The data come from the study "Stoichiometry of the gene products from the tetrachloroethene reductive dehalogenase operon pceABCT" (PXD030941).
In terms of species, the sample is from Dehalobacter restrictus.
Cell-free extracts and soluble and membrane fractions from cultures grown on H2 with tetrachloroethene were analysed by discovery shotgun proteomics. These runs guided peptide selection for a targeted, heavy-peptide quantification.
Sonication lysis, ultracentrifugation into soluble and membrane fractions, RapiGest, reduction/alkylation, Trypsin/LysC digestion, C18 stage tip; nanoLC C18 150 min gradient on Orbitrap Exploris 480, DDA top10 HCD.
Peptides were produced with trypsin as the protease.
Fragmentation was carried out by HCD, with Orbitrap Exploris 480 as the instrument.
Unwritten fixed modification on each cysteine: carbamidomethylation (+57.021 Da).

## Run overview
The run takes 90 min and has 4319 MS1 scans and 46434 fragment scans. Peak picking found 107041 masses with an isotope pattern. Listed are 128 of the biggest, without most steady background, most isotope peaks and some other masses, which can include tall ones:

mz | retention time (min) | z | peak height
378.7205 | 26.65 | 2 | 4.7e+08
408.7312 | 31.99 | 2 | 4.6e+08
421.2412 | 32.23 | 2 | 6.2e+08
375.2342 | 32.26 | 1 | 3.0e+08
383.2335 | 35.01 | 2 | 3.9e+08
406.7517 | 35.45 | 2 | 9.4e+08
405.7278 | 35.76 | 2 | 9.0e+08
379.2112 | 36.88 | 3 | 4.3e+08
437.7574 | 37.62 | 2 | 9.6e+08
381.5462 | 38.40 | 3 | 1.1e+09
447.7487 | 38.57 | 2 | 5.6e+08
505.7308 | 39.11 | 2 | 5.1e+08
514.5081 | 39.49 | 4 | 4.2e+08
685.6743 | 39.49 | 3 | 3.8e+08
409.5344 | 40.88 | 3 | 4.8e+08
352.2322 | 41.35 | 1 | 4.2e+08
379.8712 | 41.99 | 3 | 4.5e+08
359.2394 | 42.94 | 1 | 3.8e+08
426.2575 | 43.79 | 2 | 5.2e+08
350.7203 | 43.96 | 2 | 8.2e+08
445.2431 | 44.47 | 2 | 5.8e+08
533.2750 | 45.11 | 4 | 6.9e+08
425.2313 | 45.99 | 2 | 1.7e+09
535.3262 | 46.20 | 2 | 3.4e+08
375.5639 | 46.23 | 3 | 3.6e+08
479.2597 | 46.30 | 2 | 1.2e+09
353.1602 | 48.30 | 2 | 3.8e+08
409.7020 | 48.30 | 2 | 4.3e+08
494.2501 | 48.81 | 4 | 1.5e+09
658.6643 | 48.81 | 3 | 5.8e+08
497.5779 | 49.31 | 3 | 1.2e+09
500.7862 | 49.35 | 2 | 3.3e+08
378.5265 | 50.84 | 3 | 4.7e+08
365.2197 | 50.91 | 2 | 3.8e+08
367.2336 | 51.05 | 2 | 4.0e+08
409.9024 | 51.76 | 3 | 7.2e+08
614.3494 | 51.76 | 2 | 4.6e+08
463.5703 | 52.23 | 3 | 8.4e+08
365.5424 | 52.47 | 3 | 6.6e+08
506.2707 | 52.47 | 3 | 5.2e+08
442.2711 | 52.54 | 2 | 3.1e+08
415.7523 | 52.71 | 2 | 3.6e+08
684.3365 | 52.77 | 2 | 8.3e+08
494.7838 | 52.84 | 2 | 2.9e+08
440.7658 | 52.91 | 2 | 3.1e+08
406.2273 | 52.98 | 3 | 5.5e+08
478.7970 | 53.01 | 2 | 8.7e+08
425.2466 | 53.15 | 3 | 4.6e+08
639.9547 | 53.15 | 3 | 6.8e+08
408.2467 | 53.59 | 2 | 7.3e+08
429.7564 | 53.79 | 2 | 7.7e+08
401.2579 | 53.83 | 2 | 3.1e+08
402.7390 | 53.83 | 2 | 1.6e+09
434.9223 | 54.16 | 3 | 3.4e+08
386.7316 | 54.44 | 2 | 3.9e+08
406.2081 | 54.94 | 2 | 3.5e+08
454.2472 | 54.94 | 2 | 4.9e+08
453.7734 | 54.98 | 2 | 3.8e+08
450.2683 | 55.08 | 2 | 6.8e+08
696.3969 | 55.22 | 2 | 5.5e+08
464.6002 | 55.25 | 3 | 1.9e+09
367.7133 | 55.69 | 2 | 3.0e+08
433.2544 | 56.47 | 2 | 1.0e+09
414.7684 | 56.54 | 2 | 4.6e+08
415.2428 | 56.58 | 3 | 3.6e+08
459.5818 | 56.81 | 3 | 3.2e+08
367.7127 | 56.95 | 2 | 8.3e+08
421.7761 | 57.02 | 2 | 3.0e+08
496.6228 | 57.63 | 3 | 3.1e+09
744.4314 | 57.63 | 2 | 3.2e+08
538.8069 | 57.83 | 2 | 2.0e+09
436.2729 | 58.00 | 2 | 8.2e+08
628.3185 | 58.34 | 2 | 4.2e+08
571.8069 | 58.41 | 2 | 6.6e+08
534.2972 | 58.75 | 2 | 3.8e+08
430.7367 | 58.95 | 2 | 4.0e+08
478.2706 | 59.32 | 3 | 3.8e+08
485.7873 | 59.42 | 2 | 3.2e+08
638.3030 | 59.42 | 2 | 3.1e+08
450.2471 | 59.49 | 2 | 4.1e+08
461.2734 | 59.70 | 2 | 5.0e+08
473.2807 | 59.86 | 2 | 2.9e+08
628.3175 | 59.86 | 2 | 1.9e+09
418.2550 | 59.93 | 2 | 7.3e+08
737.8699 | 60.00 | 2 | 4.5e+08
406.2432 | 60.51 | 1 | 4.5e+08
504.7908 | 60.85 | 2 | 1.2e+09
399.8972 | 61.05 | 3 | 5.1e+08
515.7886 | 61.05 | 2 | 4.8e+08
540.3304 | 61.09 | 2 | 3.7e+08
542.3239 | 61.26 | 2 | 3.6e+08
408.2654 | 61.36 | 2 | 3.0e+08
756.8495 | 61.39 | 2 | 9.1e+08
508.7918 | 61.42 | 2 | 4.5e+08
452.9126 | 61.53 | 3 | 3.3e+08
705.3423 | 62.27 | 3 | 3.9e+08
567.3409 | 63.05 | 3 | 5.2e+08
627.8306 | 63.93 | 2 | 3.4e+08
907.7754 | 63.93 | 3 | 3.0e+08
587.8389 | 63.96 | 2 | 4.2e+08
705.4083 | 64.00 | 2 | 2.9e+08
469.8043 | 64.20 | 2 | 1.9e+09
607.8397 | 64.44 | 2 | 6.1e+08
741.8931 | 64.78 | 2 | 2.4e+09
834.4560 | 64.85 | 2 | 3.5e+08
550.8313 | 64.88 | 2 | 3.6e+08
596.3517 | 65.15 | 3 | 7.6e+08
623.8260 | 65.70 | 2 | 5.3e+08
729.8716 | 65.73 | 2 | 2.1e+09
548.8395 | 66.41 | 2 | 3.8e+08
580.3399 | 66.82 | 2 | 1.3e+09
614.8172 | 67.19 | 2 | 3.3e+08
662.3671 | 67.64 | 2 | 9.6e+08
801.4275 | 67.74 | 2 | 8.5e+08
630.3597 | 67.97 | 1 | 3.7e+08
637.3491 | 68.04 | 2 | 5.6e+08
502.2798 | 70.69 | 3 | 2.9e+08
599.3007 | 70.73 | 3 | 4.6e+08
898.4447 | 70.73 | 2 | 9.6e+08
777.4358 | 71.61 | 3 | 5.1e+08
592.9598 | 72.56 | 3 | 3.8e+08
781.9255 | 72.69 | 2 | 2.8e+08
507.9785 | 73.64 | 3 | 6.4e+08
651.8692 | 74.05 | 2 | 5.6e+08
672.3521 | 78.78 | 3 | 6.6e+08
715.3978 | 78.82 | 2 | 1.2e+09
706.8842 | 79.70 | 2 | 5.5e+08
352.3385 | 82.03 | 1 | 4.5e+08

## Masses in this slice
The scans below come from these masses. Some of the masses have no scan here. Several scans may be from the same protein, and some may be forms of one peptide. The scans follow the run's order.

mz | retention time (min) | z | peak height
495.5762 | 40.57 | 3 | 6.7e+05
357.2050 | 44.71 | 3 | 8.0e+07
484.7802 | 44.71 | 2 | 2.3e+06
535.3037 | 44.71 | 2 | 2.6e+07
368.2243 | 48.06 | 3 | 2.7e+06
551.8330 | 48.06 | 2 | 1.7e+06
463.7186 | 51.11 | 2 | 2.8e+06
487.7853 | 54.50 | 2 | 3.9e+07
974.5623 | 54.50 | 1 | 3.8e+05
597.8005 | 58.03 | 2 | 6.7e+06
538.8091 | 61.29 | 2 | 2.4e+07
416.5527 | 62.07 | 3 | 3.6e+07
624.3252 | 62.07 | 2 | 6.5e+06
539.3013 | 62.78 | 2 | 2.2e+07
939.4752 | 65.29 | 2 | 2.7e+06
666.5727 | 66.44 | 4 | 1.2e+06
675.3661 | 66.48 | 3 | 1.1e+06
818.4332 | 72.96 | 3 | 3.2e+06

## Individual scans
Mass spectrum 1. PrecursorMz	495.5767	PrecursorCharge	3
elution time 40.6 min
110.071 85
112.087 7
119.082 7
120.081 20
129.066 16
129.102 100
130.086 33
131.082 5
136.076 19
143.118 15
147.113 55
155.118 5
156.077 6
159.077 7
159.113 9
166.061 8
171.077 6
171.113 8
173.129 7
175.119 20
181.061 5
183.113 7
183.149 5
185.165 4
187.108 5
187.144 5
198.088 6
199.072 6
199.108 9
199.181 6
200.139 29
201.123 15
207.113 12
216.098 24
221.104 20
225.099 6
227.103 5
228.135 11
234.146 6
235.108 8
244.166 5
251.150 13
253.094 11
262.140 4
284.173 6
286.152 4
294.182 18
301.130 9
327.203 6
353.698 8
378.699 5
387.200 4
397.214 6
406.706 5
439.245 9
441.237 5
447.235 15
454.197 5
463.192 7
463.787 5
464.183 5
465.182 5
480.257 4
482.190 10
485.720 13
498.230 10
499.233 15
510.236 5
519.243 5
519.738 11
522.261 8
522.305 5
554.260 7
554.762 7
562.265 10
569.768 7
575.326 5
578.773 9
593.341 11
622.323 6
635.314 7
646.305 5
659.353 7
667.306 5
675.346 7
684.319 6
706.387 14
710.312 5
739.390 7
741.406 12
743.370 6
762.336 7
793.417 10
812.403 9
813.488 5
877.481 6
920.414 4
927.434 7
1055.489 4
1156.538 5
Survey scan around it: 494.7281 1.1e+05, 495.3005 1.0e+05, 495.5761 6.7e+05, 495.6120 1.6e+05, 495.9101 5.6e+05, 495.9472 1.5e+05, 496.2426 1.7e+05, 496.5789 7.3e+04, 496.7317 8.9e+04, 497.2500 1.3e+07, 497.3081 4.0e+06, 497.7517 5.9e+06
Ion assignments: y1 (147.113), y2 (284.173), y3 (447.235), y4 (562.265), y5 (675.346), y6 (812.403), y6++ (406.706), y7 (927.434), y8 (1055.489), y9 (1156.538), y9++ (578.773), y10++ (635.314), b2 (216.098), y1-H2O (129.102), y1-NH3 (130.086), y8-H2O++ (519.243), y9-H2O++ (569.768), b2-H2O (198.088), b2-NH3 (199.072), imm H (110.071), imm Y (136.076)
Interpretation: TNLTQDHLDYHK
Match probability: 99%
Protein: UDP-N-acetylmuramoyl-L-alanyl-D-glutamate--2,6-diaminopimelate ligase (murE, A0A857DM54)

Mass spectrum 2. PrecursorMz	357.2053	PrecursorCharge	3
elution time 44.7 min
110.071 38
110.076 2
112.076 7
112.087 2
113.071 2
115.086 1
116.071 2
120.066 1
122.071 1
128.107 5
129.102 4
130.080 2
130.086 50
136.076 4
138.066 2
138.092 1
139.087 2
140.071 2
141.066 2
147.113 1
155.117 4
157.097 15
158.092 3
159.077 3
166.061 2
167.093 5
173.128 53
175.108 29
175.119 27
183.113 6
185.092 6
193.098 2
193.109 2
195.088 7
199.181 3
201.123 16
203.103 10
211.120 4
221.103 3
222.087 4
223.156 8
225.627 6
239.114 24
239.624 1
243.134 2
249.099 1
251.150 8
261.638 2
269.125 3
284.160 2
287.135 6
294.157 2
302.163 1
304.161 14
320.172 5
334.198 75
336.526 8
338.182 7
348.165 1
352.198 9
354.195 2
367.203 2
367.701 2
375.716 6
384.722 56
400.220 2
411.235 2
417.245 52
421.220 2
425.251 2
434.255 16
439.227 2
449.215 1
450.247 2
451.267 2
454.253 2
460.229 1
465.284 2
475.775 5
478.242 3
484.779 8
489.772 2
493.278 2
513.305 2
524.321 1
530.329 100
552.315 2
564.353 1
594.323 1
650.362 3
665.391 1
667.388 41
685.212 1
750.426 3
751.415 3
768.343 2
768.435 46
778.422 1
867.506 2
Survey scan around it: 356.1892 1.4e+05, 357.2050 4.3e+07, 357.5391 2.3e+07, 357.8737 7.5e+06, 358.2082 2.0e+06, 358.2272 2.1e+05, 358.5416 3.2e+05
Ion assignments: y1 (175.119), y2 (304.161), y3 (417.245), y4 (530.329), y5 (667.388), y5++ (334.198), y6 (768.435), y6++ (384.722), y7 (867.506), y7++ (434.255), y8++ (484.779), b2 (203.103), y1-NH3 (158.092), y2-NH3 (287.135), y3-NH3 (400.220), y4-NH3 (513.305), y5-NH3 (650.362), y6-H2O (750.426), y6-NH3 (751.415), y6-H2O++ (375.716), y7-H2O++ (425.251), y8-H2O++ (475.775), b2-H2O (185.092), b3-H2O (284.160), b5-H2O++ (261.638), a2 (175.108), int(TV-CO) (173.128), int(TV-H2O) (183.113), int(TV) (201.123), int(TH-CO) (211.120), int(TH-H2O) (221.103), int(HL-CO) (223.156), int(TH) (239.114), int(IE) (243.134), int(HL) (251.150), int(VTH-H2O) (320.172), int(VTH) (338.182), int(THL) (352.198), int(TVTH) (439.227), int(VTHL) (451.267), int(THLI) (465.284), int(HLIE) (493.278), imm H (110.071), imm R-NH3 (112.087)
Interpretation: TTVTHLIER
Match probability: 99%
Protein: UDP-N-acetylmuramoyl-L-alanyl-D-glutamate--2,6-diaminopimelate ligase (murE, A0A857DM54)

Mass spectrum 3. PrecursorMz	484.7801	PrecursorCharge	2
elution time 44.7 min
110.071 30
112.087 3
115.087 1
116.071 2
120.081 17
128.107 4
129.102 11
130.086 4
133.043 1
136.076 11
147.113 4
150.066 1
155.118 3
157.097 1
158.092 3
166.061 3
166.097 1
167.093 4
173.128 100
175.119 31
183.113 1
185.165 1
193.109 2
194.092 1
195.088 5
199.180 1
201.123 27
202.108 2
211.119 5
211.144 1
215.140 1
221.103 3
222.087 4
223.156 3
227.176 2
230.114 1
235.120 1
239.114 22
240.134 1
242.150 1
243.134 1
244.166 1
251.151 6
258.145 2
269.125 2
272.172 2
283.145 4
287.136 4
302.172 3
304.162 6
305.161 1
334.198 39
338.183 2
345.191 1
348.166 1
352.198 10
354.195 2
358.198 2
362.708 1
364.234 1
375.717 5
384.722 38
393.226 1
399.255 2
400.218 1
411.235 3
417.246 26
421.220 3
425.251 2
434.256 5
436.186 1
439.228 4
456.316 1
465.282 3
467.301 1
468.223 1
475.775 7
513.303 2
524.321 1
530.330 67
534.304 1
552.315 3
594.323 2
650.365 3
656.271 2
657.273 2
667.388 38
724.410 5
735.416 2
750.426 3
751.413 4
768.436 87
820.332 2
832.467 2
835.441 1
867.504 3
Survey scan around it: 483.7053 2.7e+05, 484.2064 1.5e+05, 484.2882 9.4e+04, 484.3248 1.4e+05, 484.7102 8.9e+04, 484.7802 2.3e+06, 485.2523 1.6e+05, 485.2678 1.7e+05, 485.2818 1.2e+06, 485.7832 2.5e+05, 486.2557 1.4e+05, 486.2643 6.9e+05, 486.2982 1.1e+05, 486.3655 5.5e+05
Relative to scan 2, this peptide measures about 101.05 Da lighter. The two peak together, so the shorter may have broken off the longer in the ion source. Recurring here: scan 2's y3, y4, y5, y5++, y6, y6++, y7 and y7++.
Ion assignments: y1 (175.119), y2 (304.162), y3 (417.246), y4 (530.330), y5 (667.388), y5++ (334.198), y6 (768.436), y6++ (384.722), y7 (867.504), y7++ (434.256), b2 (201.123), b3 (302.172), b4 (439.228), b5 (552.315), y1-NH3 (158.092), y2-NH3 (287.136), y3-NH3 (400.218), y4-NH3 (513.303), y5-NH3 (650.365), y6-H2O (750.426), y6-NH3 (751.413), y6-H2O++ (375.717), y7-H2O++ (425.251), b2-H2O (183.113), b4-H2O (421.220), b5-H2O (534.304), a2 (173.128), a4 (411.235), a5 (524.321), prec-H2O++ (475.775), int(LI-CO) (199.180), int(TH-CO) (211.119), int(IE-CO) (215.140), int(TH-H2O) (221.103), int(HL-CO) (223.156), int(LI) (227.176), int(TH) (239.114), int(IE) (243.134), int(HL) (251.151), int(VTH) (338.183), int(THL) (352.198), int(HLI) (364.234), int(THLI) (465.282), imm H (110.071), imm R-NH3 (112.087)
Interpretation: TVTHLIER
Match probability: 99%
Protein: UDP-N-acetylmuramoyl-L-alanyl-D-glutamate--2,6-diaminopimelate ligase (murE, A0A857DM54)

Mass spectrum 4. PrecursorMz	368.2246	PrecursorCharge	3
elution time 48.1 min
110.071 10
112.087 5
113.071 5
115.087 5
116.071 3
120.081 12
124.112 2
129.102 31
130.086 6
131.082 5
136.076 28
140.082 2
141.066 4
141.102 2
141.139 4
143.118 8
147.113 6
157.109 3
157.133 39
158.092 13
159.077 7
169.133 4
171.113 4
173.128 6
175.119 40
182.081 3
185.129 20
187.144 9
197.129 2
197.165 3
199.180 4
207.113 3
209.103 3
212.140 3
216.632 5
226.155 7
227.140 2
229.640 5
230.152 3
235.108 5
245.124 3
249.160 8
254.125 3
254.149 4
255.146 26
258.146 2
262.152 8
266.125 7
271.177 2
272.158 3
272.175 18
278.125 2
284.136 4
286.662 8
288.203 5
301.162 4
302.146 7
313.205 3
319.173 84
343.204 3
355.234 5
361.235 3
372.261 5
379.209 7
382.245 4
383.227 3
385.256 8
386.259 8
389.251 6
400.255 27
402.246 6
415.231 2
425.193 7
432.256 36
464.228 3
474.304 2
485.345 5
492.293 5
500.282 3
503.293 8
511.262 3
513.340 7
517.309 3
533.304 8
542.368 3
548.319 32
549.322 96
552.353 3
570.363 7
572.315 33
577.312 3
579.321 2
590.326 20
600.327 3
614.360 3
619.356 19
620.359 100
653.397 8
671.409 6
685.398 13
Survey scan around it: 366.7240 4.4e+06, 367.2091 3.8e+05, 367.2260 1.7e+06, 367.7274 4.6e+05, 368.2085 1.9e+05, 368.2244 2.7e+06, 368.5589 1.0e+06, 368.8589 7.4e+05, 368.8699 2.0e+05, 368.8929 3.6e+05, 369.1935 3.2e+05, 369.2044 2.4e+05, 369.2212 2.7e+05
Ion assignments: y1 (175.119), y2 (262.152), y3 (319.173), y4 (432.256), y4++ (216.632), y5 (533.304), y6 (590.326), b2 (230.152), b4 (400.255), b5 (513.340), b6 (570.363), b7 (671.409), y1-H2O (157.109), y1-NH3 (158.092), y2-NH3 (245.124), y3-H2O (301.162), y3-NH3 (302.146), y4-NH3 (415.231), y6-H2O (572.315), y6-H2O++ (286.662), y7-H2O (685.398), y7-H2O++ (343.204), b2-H2O (212.140), b4-H2O (382.245), b4-NH3 (383.227), b6-H2O (552.353), b7-H2O (653.397), a4 (372.261), a5 (485.345), a6 (542.368), int(LGS) (258.146), imm R-NH3 (112.087)
Interpretation: KTGLIGTLGSR
Match probability: 99%
Protein: UDP-N-acetylmuramoyl-L-alanyl-D-glutamate--2,6-diaminopimelate ligase (murE, A0A857DM54)
Probable second peptide in the scan: AHGIIPQTIR (3+, m/z 369.22): b2 (209.103), b3 (266.125), y2 (288.203), b4 (379.209), y3 (389.251), b5 (492.293), y4 (517.309), y5 (614.360)

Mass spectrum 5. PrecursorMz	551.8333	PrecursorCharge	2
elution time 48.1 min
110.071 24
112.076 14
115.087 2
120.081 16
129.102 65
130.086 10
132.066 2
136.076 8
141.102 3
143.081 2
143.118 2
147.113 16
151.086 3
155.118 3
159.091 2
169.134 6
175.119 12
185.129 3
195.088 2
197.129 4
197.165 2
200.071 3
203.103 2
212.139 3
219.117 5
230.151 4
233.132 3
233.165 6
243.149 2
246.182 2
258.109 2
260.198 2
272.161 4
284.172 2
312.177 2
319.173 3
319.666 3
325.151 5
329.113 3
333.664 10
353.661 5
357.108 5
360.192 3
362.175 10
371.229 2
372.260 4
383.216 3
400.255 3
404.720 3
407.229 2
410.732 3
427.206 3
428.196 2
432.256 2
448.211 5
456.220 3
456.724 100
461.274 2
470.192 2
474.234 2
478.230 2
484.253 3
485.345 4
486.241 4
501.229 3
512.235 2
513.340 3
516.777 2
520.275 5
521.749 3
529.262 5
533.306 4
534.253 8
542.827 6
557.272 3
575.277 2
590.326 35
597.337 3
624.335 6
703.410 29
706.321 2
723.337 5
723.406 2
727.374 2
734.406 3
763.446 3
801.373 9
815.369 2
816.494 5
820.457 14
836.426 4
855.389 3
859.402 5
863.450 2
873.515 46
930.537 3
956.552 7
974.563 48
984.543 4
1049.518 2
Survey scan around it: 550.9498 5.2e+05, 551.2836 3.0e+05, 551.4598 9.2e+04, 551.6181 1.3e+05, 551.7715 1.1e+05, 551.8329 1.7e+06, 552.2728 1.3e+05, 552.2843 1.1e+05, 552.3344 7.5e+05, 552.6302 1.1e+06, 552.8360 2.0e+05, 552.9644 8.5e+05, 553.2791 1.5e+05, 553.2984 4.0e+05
The same neutral mass as scan 4, at another charge and at about the same time. Shared peaks include scan 4's b2, b4, b5, y1, y3, y4, y5 and y6.
Ion assignments: y1 (175.119), y3 (319.173), y4 (432.256), y5 (533.306), y6 (590.326), y7 (703.410), y8 (816.494), y9 (873.515), y10 (974.563), b2 (230.151), b4 (400.255), b5 (513.340), y10-H2O (956.552), b2-H2O (212.139), a4 (372.260), a5 (485.345), prec-H2O++ (542.827), int(TGL) (272.161)
Interpretation: KTGLIGTLGSR
Match probability: 99%
Protein: UDP-N-acetylmuramoyl-L-alanyl-D-glutamate--2,6-diaminopimelate ligase (murE, A0A857DM54)
Probable second peptide in the scan: KGDEVHGIPVYNTVK (3+, m/z 552.63): y1 (147.113), y2 (246.182), y4 (461.274), b5 (529.262), y5 (624.335), b7 (723.337), y6 (723.406), y7 (820.457), b8 (836.426)

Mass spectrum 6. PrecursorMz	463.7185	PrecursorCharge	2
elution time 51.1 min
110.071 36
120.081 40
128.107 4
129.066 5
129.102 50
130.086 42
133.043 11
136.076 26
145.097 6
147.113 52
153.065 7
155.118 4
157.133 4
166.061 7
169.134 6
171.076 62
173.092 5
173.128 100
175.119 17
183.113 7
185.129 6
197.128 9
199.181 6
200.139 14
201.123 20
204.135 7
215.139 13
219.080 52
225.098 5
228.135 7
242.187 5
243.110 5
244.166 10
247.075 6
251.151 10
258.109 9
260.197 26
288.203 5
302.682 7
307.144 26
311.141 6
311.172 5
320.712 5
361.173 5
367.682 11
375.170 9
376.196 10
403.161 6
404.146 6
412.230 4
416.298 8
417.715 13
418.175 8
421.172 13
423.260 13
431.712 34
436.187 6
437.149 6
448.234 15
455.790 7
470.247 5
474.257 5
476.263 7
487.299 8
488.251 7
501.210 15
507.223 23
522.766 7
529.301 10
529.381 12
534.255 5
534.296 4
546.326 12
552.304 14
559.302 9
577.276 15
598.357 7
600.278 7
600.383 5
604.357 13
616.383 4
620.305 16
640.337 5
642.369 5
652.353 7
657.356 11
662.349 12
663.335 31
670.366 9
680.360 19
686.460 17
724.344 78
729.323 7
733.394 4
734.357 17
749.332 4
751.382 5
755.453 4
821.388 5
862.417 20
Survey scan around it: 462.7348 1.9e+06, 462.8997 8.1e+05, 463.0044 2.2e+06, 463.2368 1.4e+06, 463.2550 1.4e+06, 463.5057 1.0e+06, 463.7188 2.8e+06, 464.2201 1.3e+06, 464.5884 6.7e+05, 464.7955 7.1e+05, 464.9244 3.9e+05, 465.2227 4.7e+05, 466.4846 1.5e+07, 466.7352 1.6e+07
Ion assignments: y1 (147.113), y2 (260.197), y3 (423.260), y4 (552.304), y5 (680.360), b2 (247.075), y1-H2O (129.102), y1-NH3 (130.086), y4-H2O (534.296), y5-H2O (662.349), y5-NH3 (663.335), a2 (219.080), int(QEY-H2O) (403.161), int(QEY) (421.172), int(QEYL) (534.255), imm Y (136.076)
Interpretation: DMQEYLK
Match probability: 85%
Protein: UDP-N-acetylmuramoyl-L-alanyl-D-glutamate--2,6-diaminopimelate ligase (murE, A0A857DM54)
Probable second peptide in the scan: KITADQLLAECK (3+, m/z 463.92): b2 (242.187), y2 (307.144), y3 (436.187), y4 (507.223), b5 (529.301), y5 (620.305), b6 (657.356), y6 (733.394)

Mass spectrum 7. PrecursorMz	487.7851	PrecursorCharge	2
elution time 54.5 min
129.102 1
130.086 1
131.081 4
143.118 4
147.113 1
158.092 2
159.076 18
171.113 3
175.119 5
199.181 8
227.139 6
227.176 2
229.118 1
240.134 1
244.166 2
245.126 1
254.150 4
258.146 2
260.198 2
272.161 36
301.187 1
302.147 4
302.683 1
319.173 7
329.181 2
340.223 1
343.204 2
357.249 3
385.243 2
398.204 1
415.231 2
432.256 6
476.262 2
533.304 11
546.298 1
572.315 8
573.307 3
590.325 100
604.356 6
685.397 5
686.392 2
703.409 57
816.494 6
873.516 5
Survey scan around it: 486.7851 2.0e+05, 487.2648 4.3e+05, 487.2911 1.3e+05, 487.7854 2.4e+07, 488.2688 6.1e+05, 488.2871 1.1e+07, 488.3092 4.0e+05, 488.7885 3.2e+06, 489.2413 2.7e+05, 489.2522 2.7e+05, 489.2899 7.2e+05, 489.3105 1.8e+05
Relative to scan 4, the neutral mass is about 128.10 Da lighter. Recurring here: that scan's y1, y3, y4, y5 and y6. Moved by the same mass: scan 4's b4 to 272.161 (b3 here), b5 to 385.243 (b4 here).
Ion assignments: y1 (175.119), y3 (319.173), y4 (432.256), y5 (533.304), y6 (590.325), y7 (703.409), y8 (816.494), y9 (873.516), b2 (159.076), b3 (272.161), b4 (385.243), y1-NH3 (158.092), y2-NH3 (245.126), y3-NH3 (302.147), y4-NH3 (415.231), y6-H2O (572.315), y7-H2O (685.397), y7-H2O++ (343.204), b3-H2O (254.150), a2 (131.081), a3 (244.166), a4 (357.249), int(GL-CO) (143.118), int(GL) (171.113), int(LI-CO) (199.181), int(LI) (227.176), int(LGS-H2O) (240.134), int(LGS) (258.146), int(GTLG) (329.181)
Interpretation: TGLIGTLGSR
Match probability: 99%
Protein: UDP-N-acetylmuramoyl-L-alanyl-D-glutamate--2,6-diaminopimelate ligase (murE, A0A857DM54)

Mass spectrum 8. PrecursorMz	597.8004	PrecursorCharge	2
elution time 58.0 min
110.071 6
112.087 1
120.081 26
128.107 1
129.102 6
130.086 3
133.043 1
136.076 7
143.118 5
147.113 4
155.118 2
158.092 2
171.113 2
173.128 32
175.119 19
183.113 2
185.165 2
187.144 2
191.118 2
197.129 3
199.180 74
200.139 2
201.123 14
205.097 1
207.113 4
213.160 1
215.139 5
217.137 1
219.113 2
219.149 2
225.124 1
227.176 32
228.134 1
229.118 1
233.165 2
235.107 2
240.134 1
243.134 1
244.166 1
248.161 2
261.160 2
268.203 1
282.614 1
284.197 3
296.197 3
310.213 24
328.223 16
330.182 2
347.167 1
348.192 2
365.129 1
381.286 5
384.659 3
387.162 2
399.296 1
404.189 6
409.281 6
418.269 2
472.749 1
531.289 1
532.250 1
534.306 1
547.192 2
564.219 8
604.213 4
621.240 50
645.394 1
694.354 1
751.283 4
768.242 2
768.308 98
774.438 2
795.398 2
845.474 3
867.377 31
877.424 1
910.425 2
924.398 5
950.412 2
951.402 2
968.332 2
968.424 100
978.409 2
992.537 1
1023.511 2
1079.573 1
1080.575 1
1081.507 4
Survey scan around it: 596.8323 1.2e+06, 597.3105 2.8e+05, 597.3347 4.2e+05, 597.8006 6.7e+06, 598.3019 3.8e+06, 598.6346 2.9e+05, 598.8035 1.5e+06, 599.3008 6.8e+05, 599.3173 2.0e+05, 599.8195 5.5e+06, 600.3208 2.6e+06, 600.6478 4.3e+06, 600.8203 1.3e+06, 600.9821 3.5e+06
Ion assignments: y1 (175.119), y3 (347.167), y4 (404.189), y5 (564.219), y5++ (282.614), y6 (621.240), y7 (768.308), y7++ (384.659), y8 (867.377), y9 (968.424), y10 (1081.507), b2 (227.176), b3 (328.223), y1-NH3 (158.092), y4-NH3 (387.162), y5-NH3 (547.192), y6-NH3 (604.213), y7-NH3 (751.283), y9-H2O (950.412), y9-NH3 (951.402), y10-H2O++ (532.250), b3-H2O (310.213), b4-H2O (409.281), a2 (199.180), int(IT-CO) (187.144), int(IT-H2O) (197.129), int(FG) (205.097), int(IT) (215.139), int(FGC) (365.129), imm R-NH3 (112.087), imm F (120.081), imm C(cam) (133.043)
Interpretation: LITVFGCGGDR
Match probability: 99%
Protein: UDP-N-acetylmuramoyl-L-alanyl-D-glutamate--2,6-diaminopimelate ligase (murE, A0A857DM54)
Probable second peptide in the scan: LSFAENIAVTK (2+, m/z 596.83): y1 (147.113), b2 (201.123), y2 (248.161), b3 (348.192), y6 (645.394), y7 (774.438), y8 (845.474), y9 (992.537), y10 (1079.573)

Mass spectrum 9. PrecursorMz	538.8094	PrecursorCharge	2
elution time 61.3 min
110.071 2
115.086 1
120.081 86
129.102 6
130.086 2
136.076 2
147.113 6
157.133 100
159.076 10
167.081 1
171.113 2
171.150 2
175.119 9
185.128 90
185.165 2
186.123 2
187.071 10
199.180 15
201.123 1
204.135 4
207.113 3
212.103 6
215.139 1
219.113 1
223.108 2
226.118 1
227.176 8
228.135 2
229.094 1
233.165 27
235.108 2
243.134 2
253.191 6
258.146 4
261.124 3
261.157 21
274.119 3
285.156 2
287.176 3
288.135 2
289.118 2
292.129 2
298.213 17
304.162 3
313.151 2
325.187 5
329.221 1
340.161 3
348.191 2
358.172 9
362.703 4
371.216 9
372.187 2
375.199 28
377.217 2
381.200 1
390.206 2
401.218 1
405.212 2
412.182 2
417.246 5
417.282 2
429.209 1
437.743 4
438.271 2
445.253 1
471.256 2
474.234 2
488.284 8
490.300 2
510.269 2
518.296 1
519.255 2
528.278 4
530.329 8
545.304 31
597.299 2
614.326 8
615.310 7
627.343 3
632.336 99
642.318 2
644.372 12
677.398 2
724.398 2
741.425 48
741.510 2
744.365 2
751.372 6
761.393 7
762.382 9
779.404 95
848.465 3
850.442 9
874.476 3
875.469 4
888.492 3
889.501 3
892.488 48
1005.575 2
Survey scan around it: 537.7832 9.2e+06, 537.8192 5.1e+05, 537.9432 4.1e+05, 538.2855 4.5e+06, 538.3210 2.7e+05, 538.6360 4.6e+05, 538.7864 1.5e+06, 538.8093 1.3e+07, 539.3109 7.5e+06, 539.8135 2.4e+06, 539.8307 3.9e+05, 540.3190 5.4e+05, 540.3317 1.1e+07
Ion assignments: y1 (147.113), y2 (204.135), y3 (261.157), y4 (375.199), y5 (488.284), y6 (545.304), y7 (632.336), y8 (779.404), y8++ (390.206), y9 (892.488), y10 (1005.575), b2 (185.128), b3 (298.213), y1-H2O (129.102), y1-NH3 (130.086), y2-H2O (186.123), y4-NH3 (358.172), y5-NH3 (471.256), y6-NH3 (528.278), y7-H2O (614.326), y7-NH3 (615.310), y8-H2O (761.393), y8-NH3 (762.382), y8-H2O++ (381.200), y9-H2O (874.476), y9-NH3 (875.469), y9-H2O++ (437.743), a2 (157.133), int(GL) (171.113), int(LL-CO) (199.180), int(FS-CO) (207.113), int(LL) (227.176), int(LN) (228.135), int(NGG) (229.094), int(FS) (235.108), int(SGL) (258.146), int(FSG-H2O) (274.119), int(GLN) (285.156), int(FSG) (292.129), int(LFS) (348.191), int(SGLN) (372.187), int(LFSG) (405.212), imm F (120.081)
Interpretation: ALLFSGLNGGK
Match probability: 99%
Protein: UDP-N-acetylmuramoyl-L-alanyl-D-glutamate--2,6-diaminopimelate ligase (murE, A0A857DM54)
Probable second peptide in the scan: DAFPNLIER (2+, m/z 537.78): y1 (175.119), b2 (187.071), y2 (304.162), y3 (417.246), y4 (530.329), y5 (644.372), y6 (741.425), y7 (888.492)

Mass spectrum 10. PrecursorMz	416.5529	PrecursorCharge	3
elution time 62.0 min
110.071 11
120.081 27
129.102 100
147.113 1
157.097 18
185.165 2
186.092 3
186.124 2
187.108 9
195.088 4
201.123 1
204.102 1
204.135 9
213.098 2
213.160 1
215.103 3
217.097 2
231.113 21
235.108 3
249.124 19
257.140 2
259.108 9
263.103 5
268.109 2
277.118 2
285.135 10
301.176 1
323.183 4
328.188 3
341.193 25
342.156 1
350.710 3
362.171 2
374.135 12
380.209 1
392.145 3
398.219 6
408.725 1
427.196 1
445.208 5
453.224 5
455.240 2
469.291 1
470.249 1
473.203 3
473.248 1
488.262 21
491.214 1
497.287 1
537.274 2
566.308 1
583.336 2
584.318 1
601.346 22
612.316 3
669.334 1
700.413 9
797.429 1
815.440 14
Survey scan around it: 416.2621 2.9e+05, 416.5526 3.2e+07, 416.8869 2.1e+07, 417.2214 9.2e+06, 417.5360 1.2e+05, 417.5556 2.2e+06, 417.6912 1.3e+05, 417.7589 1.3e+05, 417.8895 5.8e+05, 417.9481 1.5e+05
Ion assignments: y1 (147.113), y2 (204.135), y3 (341.193), y4 (488.262), y5 (601.346), y5++ (301.176), y6 (700.413), y6++ (350.710), y7 (815.440), b2 (157.097), y2-H2O (186.124), y2-NH3 (187.108), y3-H2O (323.183), y4-H2O (470.249), y5-NH3 (584.318), y7-H2O (797.429), y8-NH3++ (473.248), y9-H2O++ (537.274), a2 (129.102), int(VL-CO) (185.165), int(HG) (195.088), int(VL) (213.160), int(DV) (215.103), int(FD-CO) (235.108), int(EF-CO) (249.124), int(FH-CO) (257.140), int(EF-H2O) (259.108), int(FD) (263.103), int(EF) (277.118), int(FH) (285.135), int(DVL) (328.188), int(FHG) (342.156), int(FDV) (362.171), int(EFD-H2O) (374.135), int(EFD) (392.145), int(LFH) (398.219), int(LFHG) (455.240), int(VEFD) (491.214), int(VLFH) (497.287), imm H (110.071), imm F (120.081)
Interpretation: GVEFDVLFHGK
Match probability: 99%
Protein: UDP-N-acetylmuramoyl-L-alanyl-D-glutamate--2,6-diaminopimelate ligase (murE, A0A857DM54)

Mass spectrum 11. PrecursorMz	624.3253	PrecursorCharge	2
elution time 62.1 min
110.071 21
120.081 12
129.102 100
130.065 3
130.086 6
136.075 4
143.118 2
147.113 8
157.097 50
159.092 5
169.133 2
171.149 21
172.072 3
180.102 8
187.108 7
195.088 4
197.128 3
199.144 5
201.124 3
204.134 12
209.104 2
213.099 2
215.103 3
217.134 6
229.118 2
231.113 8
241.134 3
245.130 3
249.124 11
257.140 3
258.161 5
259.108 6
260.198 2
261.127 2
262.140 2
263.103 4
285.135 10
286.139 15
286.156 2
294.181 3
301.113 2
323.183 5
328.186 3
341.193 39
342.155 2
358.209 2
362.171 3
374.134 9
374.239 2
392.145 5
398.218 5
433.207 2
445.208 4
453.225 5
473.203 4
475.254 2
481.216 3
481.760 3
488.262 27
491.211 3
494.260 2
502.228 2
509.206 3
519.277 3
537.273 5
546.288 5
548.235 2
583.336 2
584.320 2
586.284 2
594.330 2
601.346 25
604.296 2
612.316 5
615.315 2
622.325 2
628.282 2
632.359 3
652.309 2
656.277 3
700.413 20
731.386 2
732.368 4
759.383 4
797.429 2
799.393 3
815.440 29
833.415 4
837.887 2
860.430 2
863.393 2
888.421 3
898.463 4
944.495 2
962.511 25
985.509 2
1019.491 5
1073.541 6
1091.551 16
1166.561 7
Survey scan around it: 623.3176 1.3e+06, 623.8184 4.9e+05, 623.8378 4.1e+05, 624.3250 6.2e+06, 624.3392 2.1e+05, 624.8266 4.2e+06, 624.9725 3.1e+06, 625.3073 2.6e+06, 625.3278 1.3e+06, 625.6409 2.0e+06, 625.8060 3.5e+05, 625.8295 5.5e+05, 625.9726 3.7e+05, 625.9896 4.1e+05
Same neutral mass as scan 10, in a different charge state and at about the same time. Recurring here: scan 10's b2, y1, y2, y3, y4, y5, y6 and y7.
Ion assignments: y1 (147.113), y2 (204.134), y3 (341.193), y4 (488.262), y5 (601.346), y6 (700.413), y7 (815.440), y8 (962.511), y8++ (481.760), y9 (1091.551), b2 (157.097), b3 (286.139), b4 (433.207), b5 (548.235), y1-NH3 (130.086), y2-NH3 (187.108), y3-H2O (323.183), y5-NH3 (584.320), y7-H2O (797.429), y8-H2O (944.495), y9-H2O (1073.541), y9-H2O++ (537.273), a2 (129.102), prec-H2O++ (615.315), int(HG) (195.088), int(VE-CO) (201.124), int(DV) (215.103), int(VE) (229.118), int(FH-CO) (257.140), int(FD) (263.103), int(FH) (285.135), int(DVL) (328.186), int(FHG) (342.155), int(FDV) (362.171), int(EFD-H2O) (374.134), int(EFD) (392.145), int(LFH) (398.218), int(FDVL) (475.254), int(VEFD) (491.211), imm H (110.071), imm F (120.081)
Interpretation: GVEFDVLFHGK
Match probability: 99%
Protein: UDP-N-acetylmuramoyl-L-alanyl-D-glutamate--2,6-diaminopimelate ligase (murE, A0A857DM54)
Probable second peptide in the scan: VVNGEAHFWTWGDNLK (3+, m/z 624.97): b2 (199.144), y2 (260.198), y3 (374.239), y5 (546.288), y6 (732.368), y7 (833.415), y8 (1019.491), y9 (1166.561)

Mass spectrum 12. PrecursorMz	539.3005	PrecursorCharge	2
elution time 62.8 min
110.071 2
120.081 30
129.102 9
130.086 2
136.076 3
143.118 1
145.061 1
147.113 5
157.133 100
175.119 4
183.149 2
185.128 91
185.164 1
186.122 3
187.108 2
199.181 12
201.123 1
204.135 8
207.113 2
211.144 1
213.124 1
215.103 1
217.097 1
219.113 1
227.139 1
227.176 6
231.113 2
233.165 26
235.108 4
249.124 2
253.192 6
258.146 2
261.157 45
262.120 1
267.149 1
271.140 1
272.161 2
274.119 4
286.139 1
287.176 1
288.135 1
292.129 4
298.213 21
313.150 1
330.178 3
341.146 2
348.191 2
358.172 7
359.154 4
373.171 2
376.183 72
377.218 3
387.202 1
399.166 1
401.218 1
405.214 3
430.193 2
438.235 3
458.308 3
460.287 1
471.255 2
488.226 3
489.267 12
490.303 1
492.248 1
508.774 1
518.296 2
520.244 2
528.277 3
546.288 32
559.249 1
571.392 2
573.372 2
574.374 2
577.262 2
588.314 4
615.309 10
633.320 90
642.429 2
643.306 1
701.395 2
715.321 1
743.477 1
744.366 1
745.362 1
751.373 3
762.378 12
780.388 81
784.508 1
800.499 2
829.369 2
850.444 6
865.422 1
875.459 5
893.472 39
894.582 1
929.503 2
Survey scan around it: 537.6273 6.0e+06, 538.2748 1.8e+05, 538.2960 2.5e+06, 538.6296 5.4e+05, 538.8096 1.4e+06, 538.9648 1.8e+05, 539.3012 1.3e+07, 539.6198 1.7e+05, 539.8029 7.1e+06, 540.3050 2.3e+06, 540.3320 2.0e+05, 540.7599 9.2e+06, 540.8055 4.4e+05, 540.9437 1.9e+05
Relative to scan 9, this peptide measures about 0.98 Da heavier. Shared peaks include that scan's b2, b3, y1, y2 and y3. Shifted by that mass: that scan's y4 to 376.183, y5 to 489.267, y6 to 546.288, y7 to 633.320, y8 to 780.388.
Ion assignments: y1 (147.113), y2 (204.135), y3 (261.157), y4 (376.183), y5 (489.267), y6 (546.288), y7 (633.320), y8 (780.388), y9 (893.472), b2 (185.128), b3 (298.213), y1-H2O (129.102), y1-NH3 (130.086), y2-H2O (186.122), y2-NH3 (187.108), y4-H2O (358.172), y4-NH3 (359.154), y7-H2O (615.309), y8-H2O (762.378), y9-H2O (875.459), y9-H2O++ (438.235), a2 (157.133), int(SG) (145.061), int(LL-CO) (199.181), int(FS-CO) (207.113), int(FS-H2O) (217.097), int(LL) (227.176), int(FS) (235.108), int(SGL) (258.146), int(FSG-H2O) (274.119), int(GLN(+0.98)) (286.139), int(FSG) (292.129), int(LFS-H2O) (330.178), int(LFS) (348.191), int(SGLN(+0.98)) (373.171), int(LFSG) (405.214), imm F (120.081)
Interpretation: ALLFSGLN(+0.98)GGK
Match probability: 99%
Protein: UDP-N-acetylmuramoyl-L-alanyl-D-glutamate--2,6-diaminopimelate ligase (murE, A0A857DM54)

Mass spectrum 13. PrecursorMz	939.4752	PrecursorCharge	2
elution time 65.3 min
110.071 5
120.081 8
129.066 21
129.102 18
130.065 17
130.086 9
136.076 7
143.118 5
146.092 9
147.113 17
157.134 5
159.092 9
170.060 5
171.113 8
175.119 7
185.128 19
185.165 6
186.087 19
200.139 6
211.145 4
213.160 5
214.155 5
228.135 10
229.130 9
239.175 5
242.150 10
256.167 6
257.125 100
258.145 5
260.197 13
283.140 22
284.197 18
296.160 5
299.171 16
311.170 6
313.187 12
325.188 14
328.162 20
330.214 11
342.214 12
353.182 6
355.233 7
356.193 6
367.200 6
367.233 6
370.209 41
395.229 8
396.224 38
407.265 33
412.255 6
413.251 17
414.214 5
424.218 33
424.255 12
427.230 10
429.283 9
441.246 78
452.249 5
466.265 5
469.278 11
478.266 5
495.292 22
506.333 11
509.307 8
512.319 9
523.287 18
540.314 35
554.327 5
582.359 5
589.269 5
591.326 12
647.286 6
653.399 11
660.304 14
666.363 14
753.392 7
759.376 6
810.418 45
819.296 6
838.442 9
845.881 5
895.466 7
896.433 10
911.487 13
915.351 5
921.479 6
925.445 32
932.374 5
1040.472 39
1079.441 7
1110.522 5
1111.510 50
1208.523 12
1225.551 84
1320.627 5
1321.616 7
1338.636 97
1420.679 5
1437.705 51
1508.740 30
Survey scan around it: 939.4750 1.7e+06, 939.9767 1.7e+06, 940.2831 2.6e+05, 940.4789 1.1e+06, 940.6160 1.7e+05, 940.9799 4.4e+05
Ion assignments: y1 (147.113), y2 (260.197), y3 (407.265), y4 (506.333), y5 (666.363), y6 (753.392), y7 (810.418), y8 (925.445), y9 (1040.472), y10 (1111.510), y11 (1225.551), y12 (1338.636), y13 (1437.705), y14 (1508.740), b2 (129.066), b3 (257.125), b4 (370.209), b5 (441.246), b6 (540.314), b7 (653.399), y1-H2O (129.102), y1-NH3 (130.086), y11-NH3 (1208.523), y12-H2O (1320.627), y12-NH3 (1321.616), y13-NH3 (1420.679), b4-NH3 (353.182), b5-NH3 (424.218), b6-NH3 (523.287), a3 (229.130), a4 (342.214), a5 (413.251), a6 (512.319), int(AV-CO) (143.118), int(LA-CO) (157.134), int(AV) (171.113), int(LA) (185.128), int(VL-CO) (185.165), int(GQ) (186.087), int(LN-CO) (200.139), int(VL) (213.160), int(QL-CO) (214.155), int(LN) (228.135), int(QL) (242.150), int(LAV) (284.197), int(GQL) (299.171), int(QLA) (313.187), int(QLAV) (412.255), imm F (120.081)
Interpretation: AGQLAVLNADDGSCVFLK
Match probability: 99%
Protein: UDP-N-acetylmuramoyl-L-alanyl-D-glutamate--2,6-diaminopimelate ligase (murE, A0A857DM54)

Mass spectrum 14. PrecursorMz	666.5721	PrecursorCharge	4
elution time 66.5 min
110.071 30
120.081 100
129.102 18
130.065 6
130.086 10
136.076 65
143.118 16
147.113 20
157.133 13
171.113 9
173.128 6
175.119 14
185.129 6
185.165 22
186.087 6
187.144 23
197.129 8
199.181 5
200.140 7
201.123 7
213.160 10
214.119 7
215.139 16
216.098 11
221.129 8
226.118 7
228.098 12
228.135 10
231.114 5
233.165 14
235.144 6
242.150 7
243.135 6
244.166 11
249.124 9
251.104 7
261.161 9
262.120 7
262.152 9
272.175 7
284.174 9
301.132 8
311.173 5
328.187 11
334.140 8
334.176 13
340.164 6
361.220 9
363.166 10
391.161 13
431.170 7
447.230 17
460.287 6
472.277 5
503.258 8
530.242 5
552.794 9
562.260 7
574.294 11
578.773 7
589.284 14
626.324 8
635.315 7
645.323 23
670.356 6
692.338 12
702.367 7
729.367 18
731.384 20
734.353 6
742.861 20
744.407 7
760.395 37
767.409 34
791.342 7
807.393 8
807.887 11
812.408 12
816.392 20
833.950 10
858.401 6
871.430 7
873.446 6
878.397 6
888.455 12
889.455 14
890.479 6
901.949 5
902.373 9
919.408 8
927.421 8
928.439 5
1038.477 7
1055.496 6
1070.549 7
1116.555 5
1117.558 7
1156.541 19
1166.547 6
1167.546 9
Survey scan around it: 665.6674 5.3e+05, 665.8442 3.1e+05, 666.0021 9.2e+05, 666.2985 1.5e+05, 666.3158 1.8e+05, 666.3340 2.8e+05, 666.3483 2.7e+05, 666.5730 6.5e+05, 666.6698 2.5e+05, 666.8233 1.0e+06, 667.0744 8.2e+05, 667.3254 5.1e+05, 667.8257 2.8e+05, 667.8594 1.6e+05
Against scan 1, this peptide measures about 1178.55 Da heavier. Recurring here: scan 1's y3, y4, y6, y7, y8, y9, y9++ and y10++.
Ion assignments: y1 (147.113), y2 (284.174), y3 (447.230), y4 (562.260), y6 (812.408), y7 (927.421), y8 (1055.496), y9 (1156.541), y9++ (578.773), y10++ (635.315), y11++ (692.338), y12++ (742.861), y13++ (816.392), b2 (214.119), b4 (431.170), b5 (530.242), b7 (791.342), b9 (919.408), y1-H2O (129.102), y1-NH3 (130.086), y8-NH3 (1038.477), y12-NH3++ (734.353), y13-H2O++ (807.393), y13-NH3++ (807.887), y16-NH3++ (928.439), b9-NH3 (902.373), int(AGI) (242.150), int(FTN) (363.166), imm H (110.071), imm F (120.081), imm Y (136.076)
Interpretation: VNGCVFNAGIFTNLTQDHLDYHK
Match probability: 99%
Protein: UDP-N-acetylmuramoyl-L-alanyl-D-glutamate--2,6-diaminopimelate ligase (murE, A0A857DM54)

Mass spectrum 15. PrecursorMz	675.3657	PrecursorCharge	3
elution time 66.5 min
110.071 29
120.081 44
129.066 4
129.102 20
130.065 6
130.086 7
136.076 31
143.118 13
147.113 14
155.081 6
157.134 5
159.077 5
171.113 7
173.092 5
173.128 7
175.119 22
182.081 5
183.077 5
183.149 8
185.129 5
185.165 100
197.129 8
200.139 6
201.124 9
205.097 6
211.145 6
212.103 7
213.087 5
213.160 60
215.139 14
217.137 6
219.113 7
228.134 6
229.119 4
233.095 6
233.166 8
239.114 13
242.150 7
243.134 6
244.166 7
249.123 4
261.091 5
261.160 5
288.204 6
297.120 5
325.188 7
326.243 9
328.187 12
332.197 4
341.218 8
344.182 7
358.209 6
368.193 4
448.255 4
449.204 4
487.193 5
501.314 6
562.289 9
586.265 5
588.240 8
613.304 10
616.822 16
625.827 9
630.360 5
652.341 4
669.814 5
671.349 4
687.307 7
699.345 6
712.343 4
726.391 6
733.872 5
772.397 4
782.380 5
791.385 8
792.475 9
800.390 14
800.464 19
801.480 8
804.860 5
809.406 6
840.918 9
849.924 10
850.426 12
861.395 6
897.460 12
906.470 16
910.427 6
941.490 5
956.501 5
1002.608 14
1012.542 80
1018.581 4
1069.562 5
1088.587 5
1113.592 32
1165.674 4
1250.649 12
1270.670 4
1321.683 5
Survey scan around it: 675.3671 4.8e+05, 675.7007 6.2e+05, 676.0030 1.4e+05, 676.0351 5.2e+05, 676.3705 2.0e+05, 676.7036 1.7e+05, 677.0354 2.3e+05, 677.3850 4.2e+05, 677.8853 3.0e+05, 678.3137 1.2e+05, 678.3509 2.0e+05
Ion assignments: y1 (175.119), y2 (288.204), y4 (501.314), y5 (630.360), y7 (800.464), y10 (1113.592), y11 (1250.649), y11++ (625.827), y12 (1321.683), y14++ (800.390), y15++ (849.924), y16++ (906.470), b2 (213.160), b3 (326.243), b9 (1012.542), y11-H2O++ (616.822), y12-H2O++ (652.341), y13-H2O++ (733.872), y14-H2O++ (791.385), y15-H2O++ (840.918), y16-H2O++ (897.460), a2 (185.165), int(GL-CO) (143.118), int(GL) (171.113), int(PD) (213.087), int(LE-CO) (215.139), int(HT) (239.114), int(LE) (243.134), int(IVD) (328.187), int(VDYA) (449.204), int(DYAH) (487.193), imm H (110.071), imm Y (136.076), y15++ iso1 (850.426)
Interpretation: LVIVDYAHTPDGLENVLR
Match probability: 99%
Protein: UDP-N-acetylmuramoyl-L-alanyl-D-glutamate--2,6-diaminopimelate ligase (murE, A0A857DM54)

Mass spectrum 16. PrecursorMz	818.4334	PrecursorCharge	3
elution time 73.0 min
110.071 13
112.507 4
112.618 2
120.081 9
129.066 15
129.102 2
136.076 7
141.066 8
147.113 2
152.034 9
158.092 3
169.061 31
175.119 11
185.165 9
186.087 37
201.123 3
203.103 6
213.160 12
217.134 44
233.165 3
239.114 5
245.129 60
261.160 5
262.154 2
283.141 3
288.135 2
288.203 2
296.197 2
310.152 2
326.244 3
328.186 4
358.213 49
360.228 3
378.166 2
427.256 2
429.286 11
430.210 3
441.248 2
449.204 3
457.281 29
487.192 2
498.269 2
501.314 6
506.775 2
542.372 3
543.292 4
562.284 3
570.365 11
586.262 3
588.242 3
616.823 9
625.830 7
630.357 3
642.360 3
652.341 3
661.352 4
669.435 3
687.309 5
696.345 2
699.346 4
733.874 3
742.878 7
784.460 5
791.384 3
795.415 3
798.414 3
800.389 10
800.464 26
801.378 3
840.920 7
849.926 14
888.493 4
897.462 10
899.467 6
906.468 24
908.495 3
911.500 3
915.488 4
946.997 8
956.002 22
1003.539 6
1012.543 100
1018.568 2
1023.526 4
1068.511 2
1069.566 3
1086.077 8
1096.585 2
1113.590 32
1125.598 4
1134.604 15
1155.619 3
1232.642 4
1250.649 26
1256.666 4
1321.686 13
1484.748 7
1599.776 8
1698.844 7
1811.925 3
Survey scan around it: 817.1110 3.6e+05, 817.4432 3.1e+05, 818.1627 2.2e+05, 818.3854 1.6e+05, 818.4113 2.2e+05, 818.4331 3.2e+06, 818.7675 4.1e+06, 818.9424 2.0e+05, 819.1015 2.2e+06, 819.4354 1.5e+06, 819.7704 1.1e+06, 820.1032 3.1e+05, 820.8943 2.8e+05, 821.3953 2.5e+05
Compared with scan 15, the neutral mass is about 429.20 Da heavier. Shared peaks include scan 15's y7, y10, y11, y11++, y12, y14++, y15++ and y16++. Shifted by that mass: scan 15's b2 to 642.360 (b6 here).
Ion assignments: y1 (175.119), y2 (288.203), y4 (501.314), y5 (630.357), y7 (800.464), y8 (915.488), y9 (1012.543), y9++ (506.775), y10 (1113.590), y11 (1250.649), y11++ (625.830), y12 (1321.686), y12++ (661.352), y13 (1484.748), y13++ (742.878), y14 (1599.776), y14++ (800.389), y15 (1698.844), y15++ (849.926), y16 (1811.925), y16++ (906.468), y17++ (956.002), y19++ (1086.077), y20++ (1134.604), b2 (186.087), b3 (283.141), b4 (430.210), b5 (543.292), b6 (642.360), y11-H2O (1232.642), y11-H2O++ (616.823), y12-H2O++ (652.341), y13-H2O++ (733.874), y14-H2O++ (791.384), y15-H2O++ (840.920), y17-H2O++ (946.997), y18-H2O++ (1003.539), y20-H2O++ (1125.598), b2-NH3 (169.061), a2 (158.092), int(LV-CO) (185.165), int(LV) (213.160), int(PF-CO) (217.134), int(FL-CO) (233.165), int(HT) (239.114), int(PF) (245.129), int(FL) (261.160), int(AHT) (310.152), int(LVI) (326.244), int(IVD) (328.186), int(PFL) (358.213), int(FLV) (360.228), int(VDY) (378.166), int(VIVD) (427.256), int(VDYA) (449.204), int(PFLV) (457.281), int(DYAH) (487.192), int(PFLVI) (570.365), int(PFLVIV) (669.435), imm H (110.071), imm F (120.081), imm Y (136.076)
Interpretation: GQPFLVIVDYAHTPDGLENVLR
Match probability: 99%
Protein: UDP-N-acetylmuramoyl-L-alanyl-D-glutamate--2,6-diaminopimelate ligase (murE, A0A857DM54)
Probable second peptide in the scan: VTIADLDIVNPYFR (2+, m/z 818.44): b2 (201.123), y5 (696.345), y6 (795.415), y7 (908.495), y8 (1023.526)

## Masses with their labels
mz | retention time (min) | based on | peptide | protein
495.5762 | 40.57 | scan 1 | TNLTQDHLDYHK | murE
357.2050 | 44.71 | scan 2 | TTVTHLIER | murE
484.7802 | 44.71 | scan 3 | TVTHLIER | murE
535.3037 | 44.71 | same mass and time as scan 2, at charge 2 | TTVTHLIER | murE
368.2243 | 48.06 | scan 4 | KTGLIGTLGSR | murE
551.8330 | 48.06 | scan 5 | KTGLIGTLGSR | murE
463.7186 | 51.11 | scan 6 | DMQEYLK | murE
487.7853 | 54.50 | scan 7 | TGLIGTLGSR | murE
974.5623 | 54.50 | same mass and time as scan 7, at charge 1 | TGLIGTLGSR | murE
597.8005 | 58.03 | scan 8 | LITVFGCGGDR | murE
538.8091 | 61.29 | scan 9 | ALLFSGLNGGK | murE
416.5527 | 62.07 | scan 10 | GVEFDVLFHGK | murE
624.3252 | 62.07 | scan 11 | GVEFDVLFHGK | murE
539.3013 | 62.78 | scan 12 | ALLFSGLN(+0.98)GGK | murE
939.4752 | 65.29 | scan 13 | AGQLAVLNADDGSCVFLK | murE
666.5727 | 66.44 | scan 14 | VNGCVFNAGIFTNLTQDHLDYHK | murE
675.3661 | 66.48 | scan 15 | LVIVDYAHTPDGLENVLR | murE
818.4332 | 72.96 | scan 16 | GQPFLVIVDYAHTPDGLENVLR | murE

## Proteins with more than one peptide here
- Scans 1, 2, 3, 4, 5, 6, 7, 8, 9, 10, 11, 12, 13, 14, 15 and 16: 13 peptides of UDP-N-acetylmuramoyl-L-alanyl-D-glutamate--2,6-diaminopimelate ligase (murE, A0A857DM54). These scans cover residues 118-126, 134-144, 191-220, 223-251, 280-290, 344-365 and 375-385 of its 492 residues.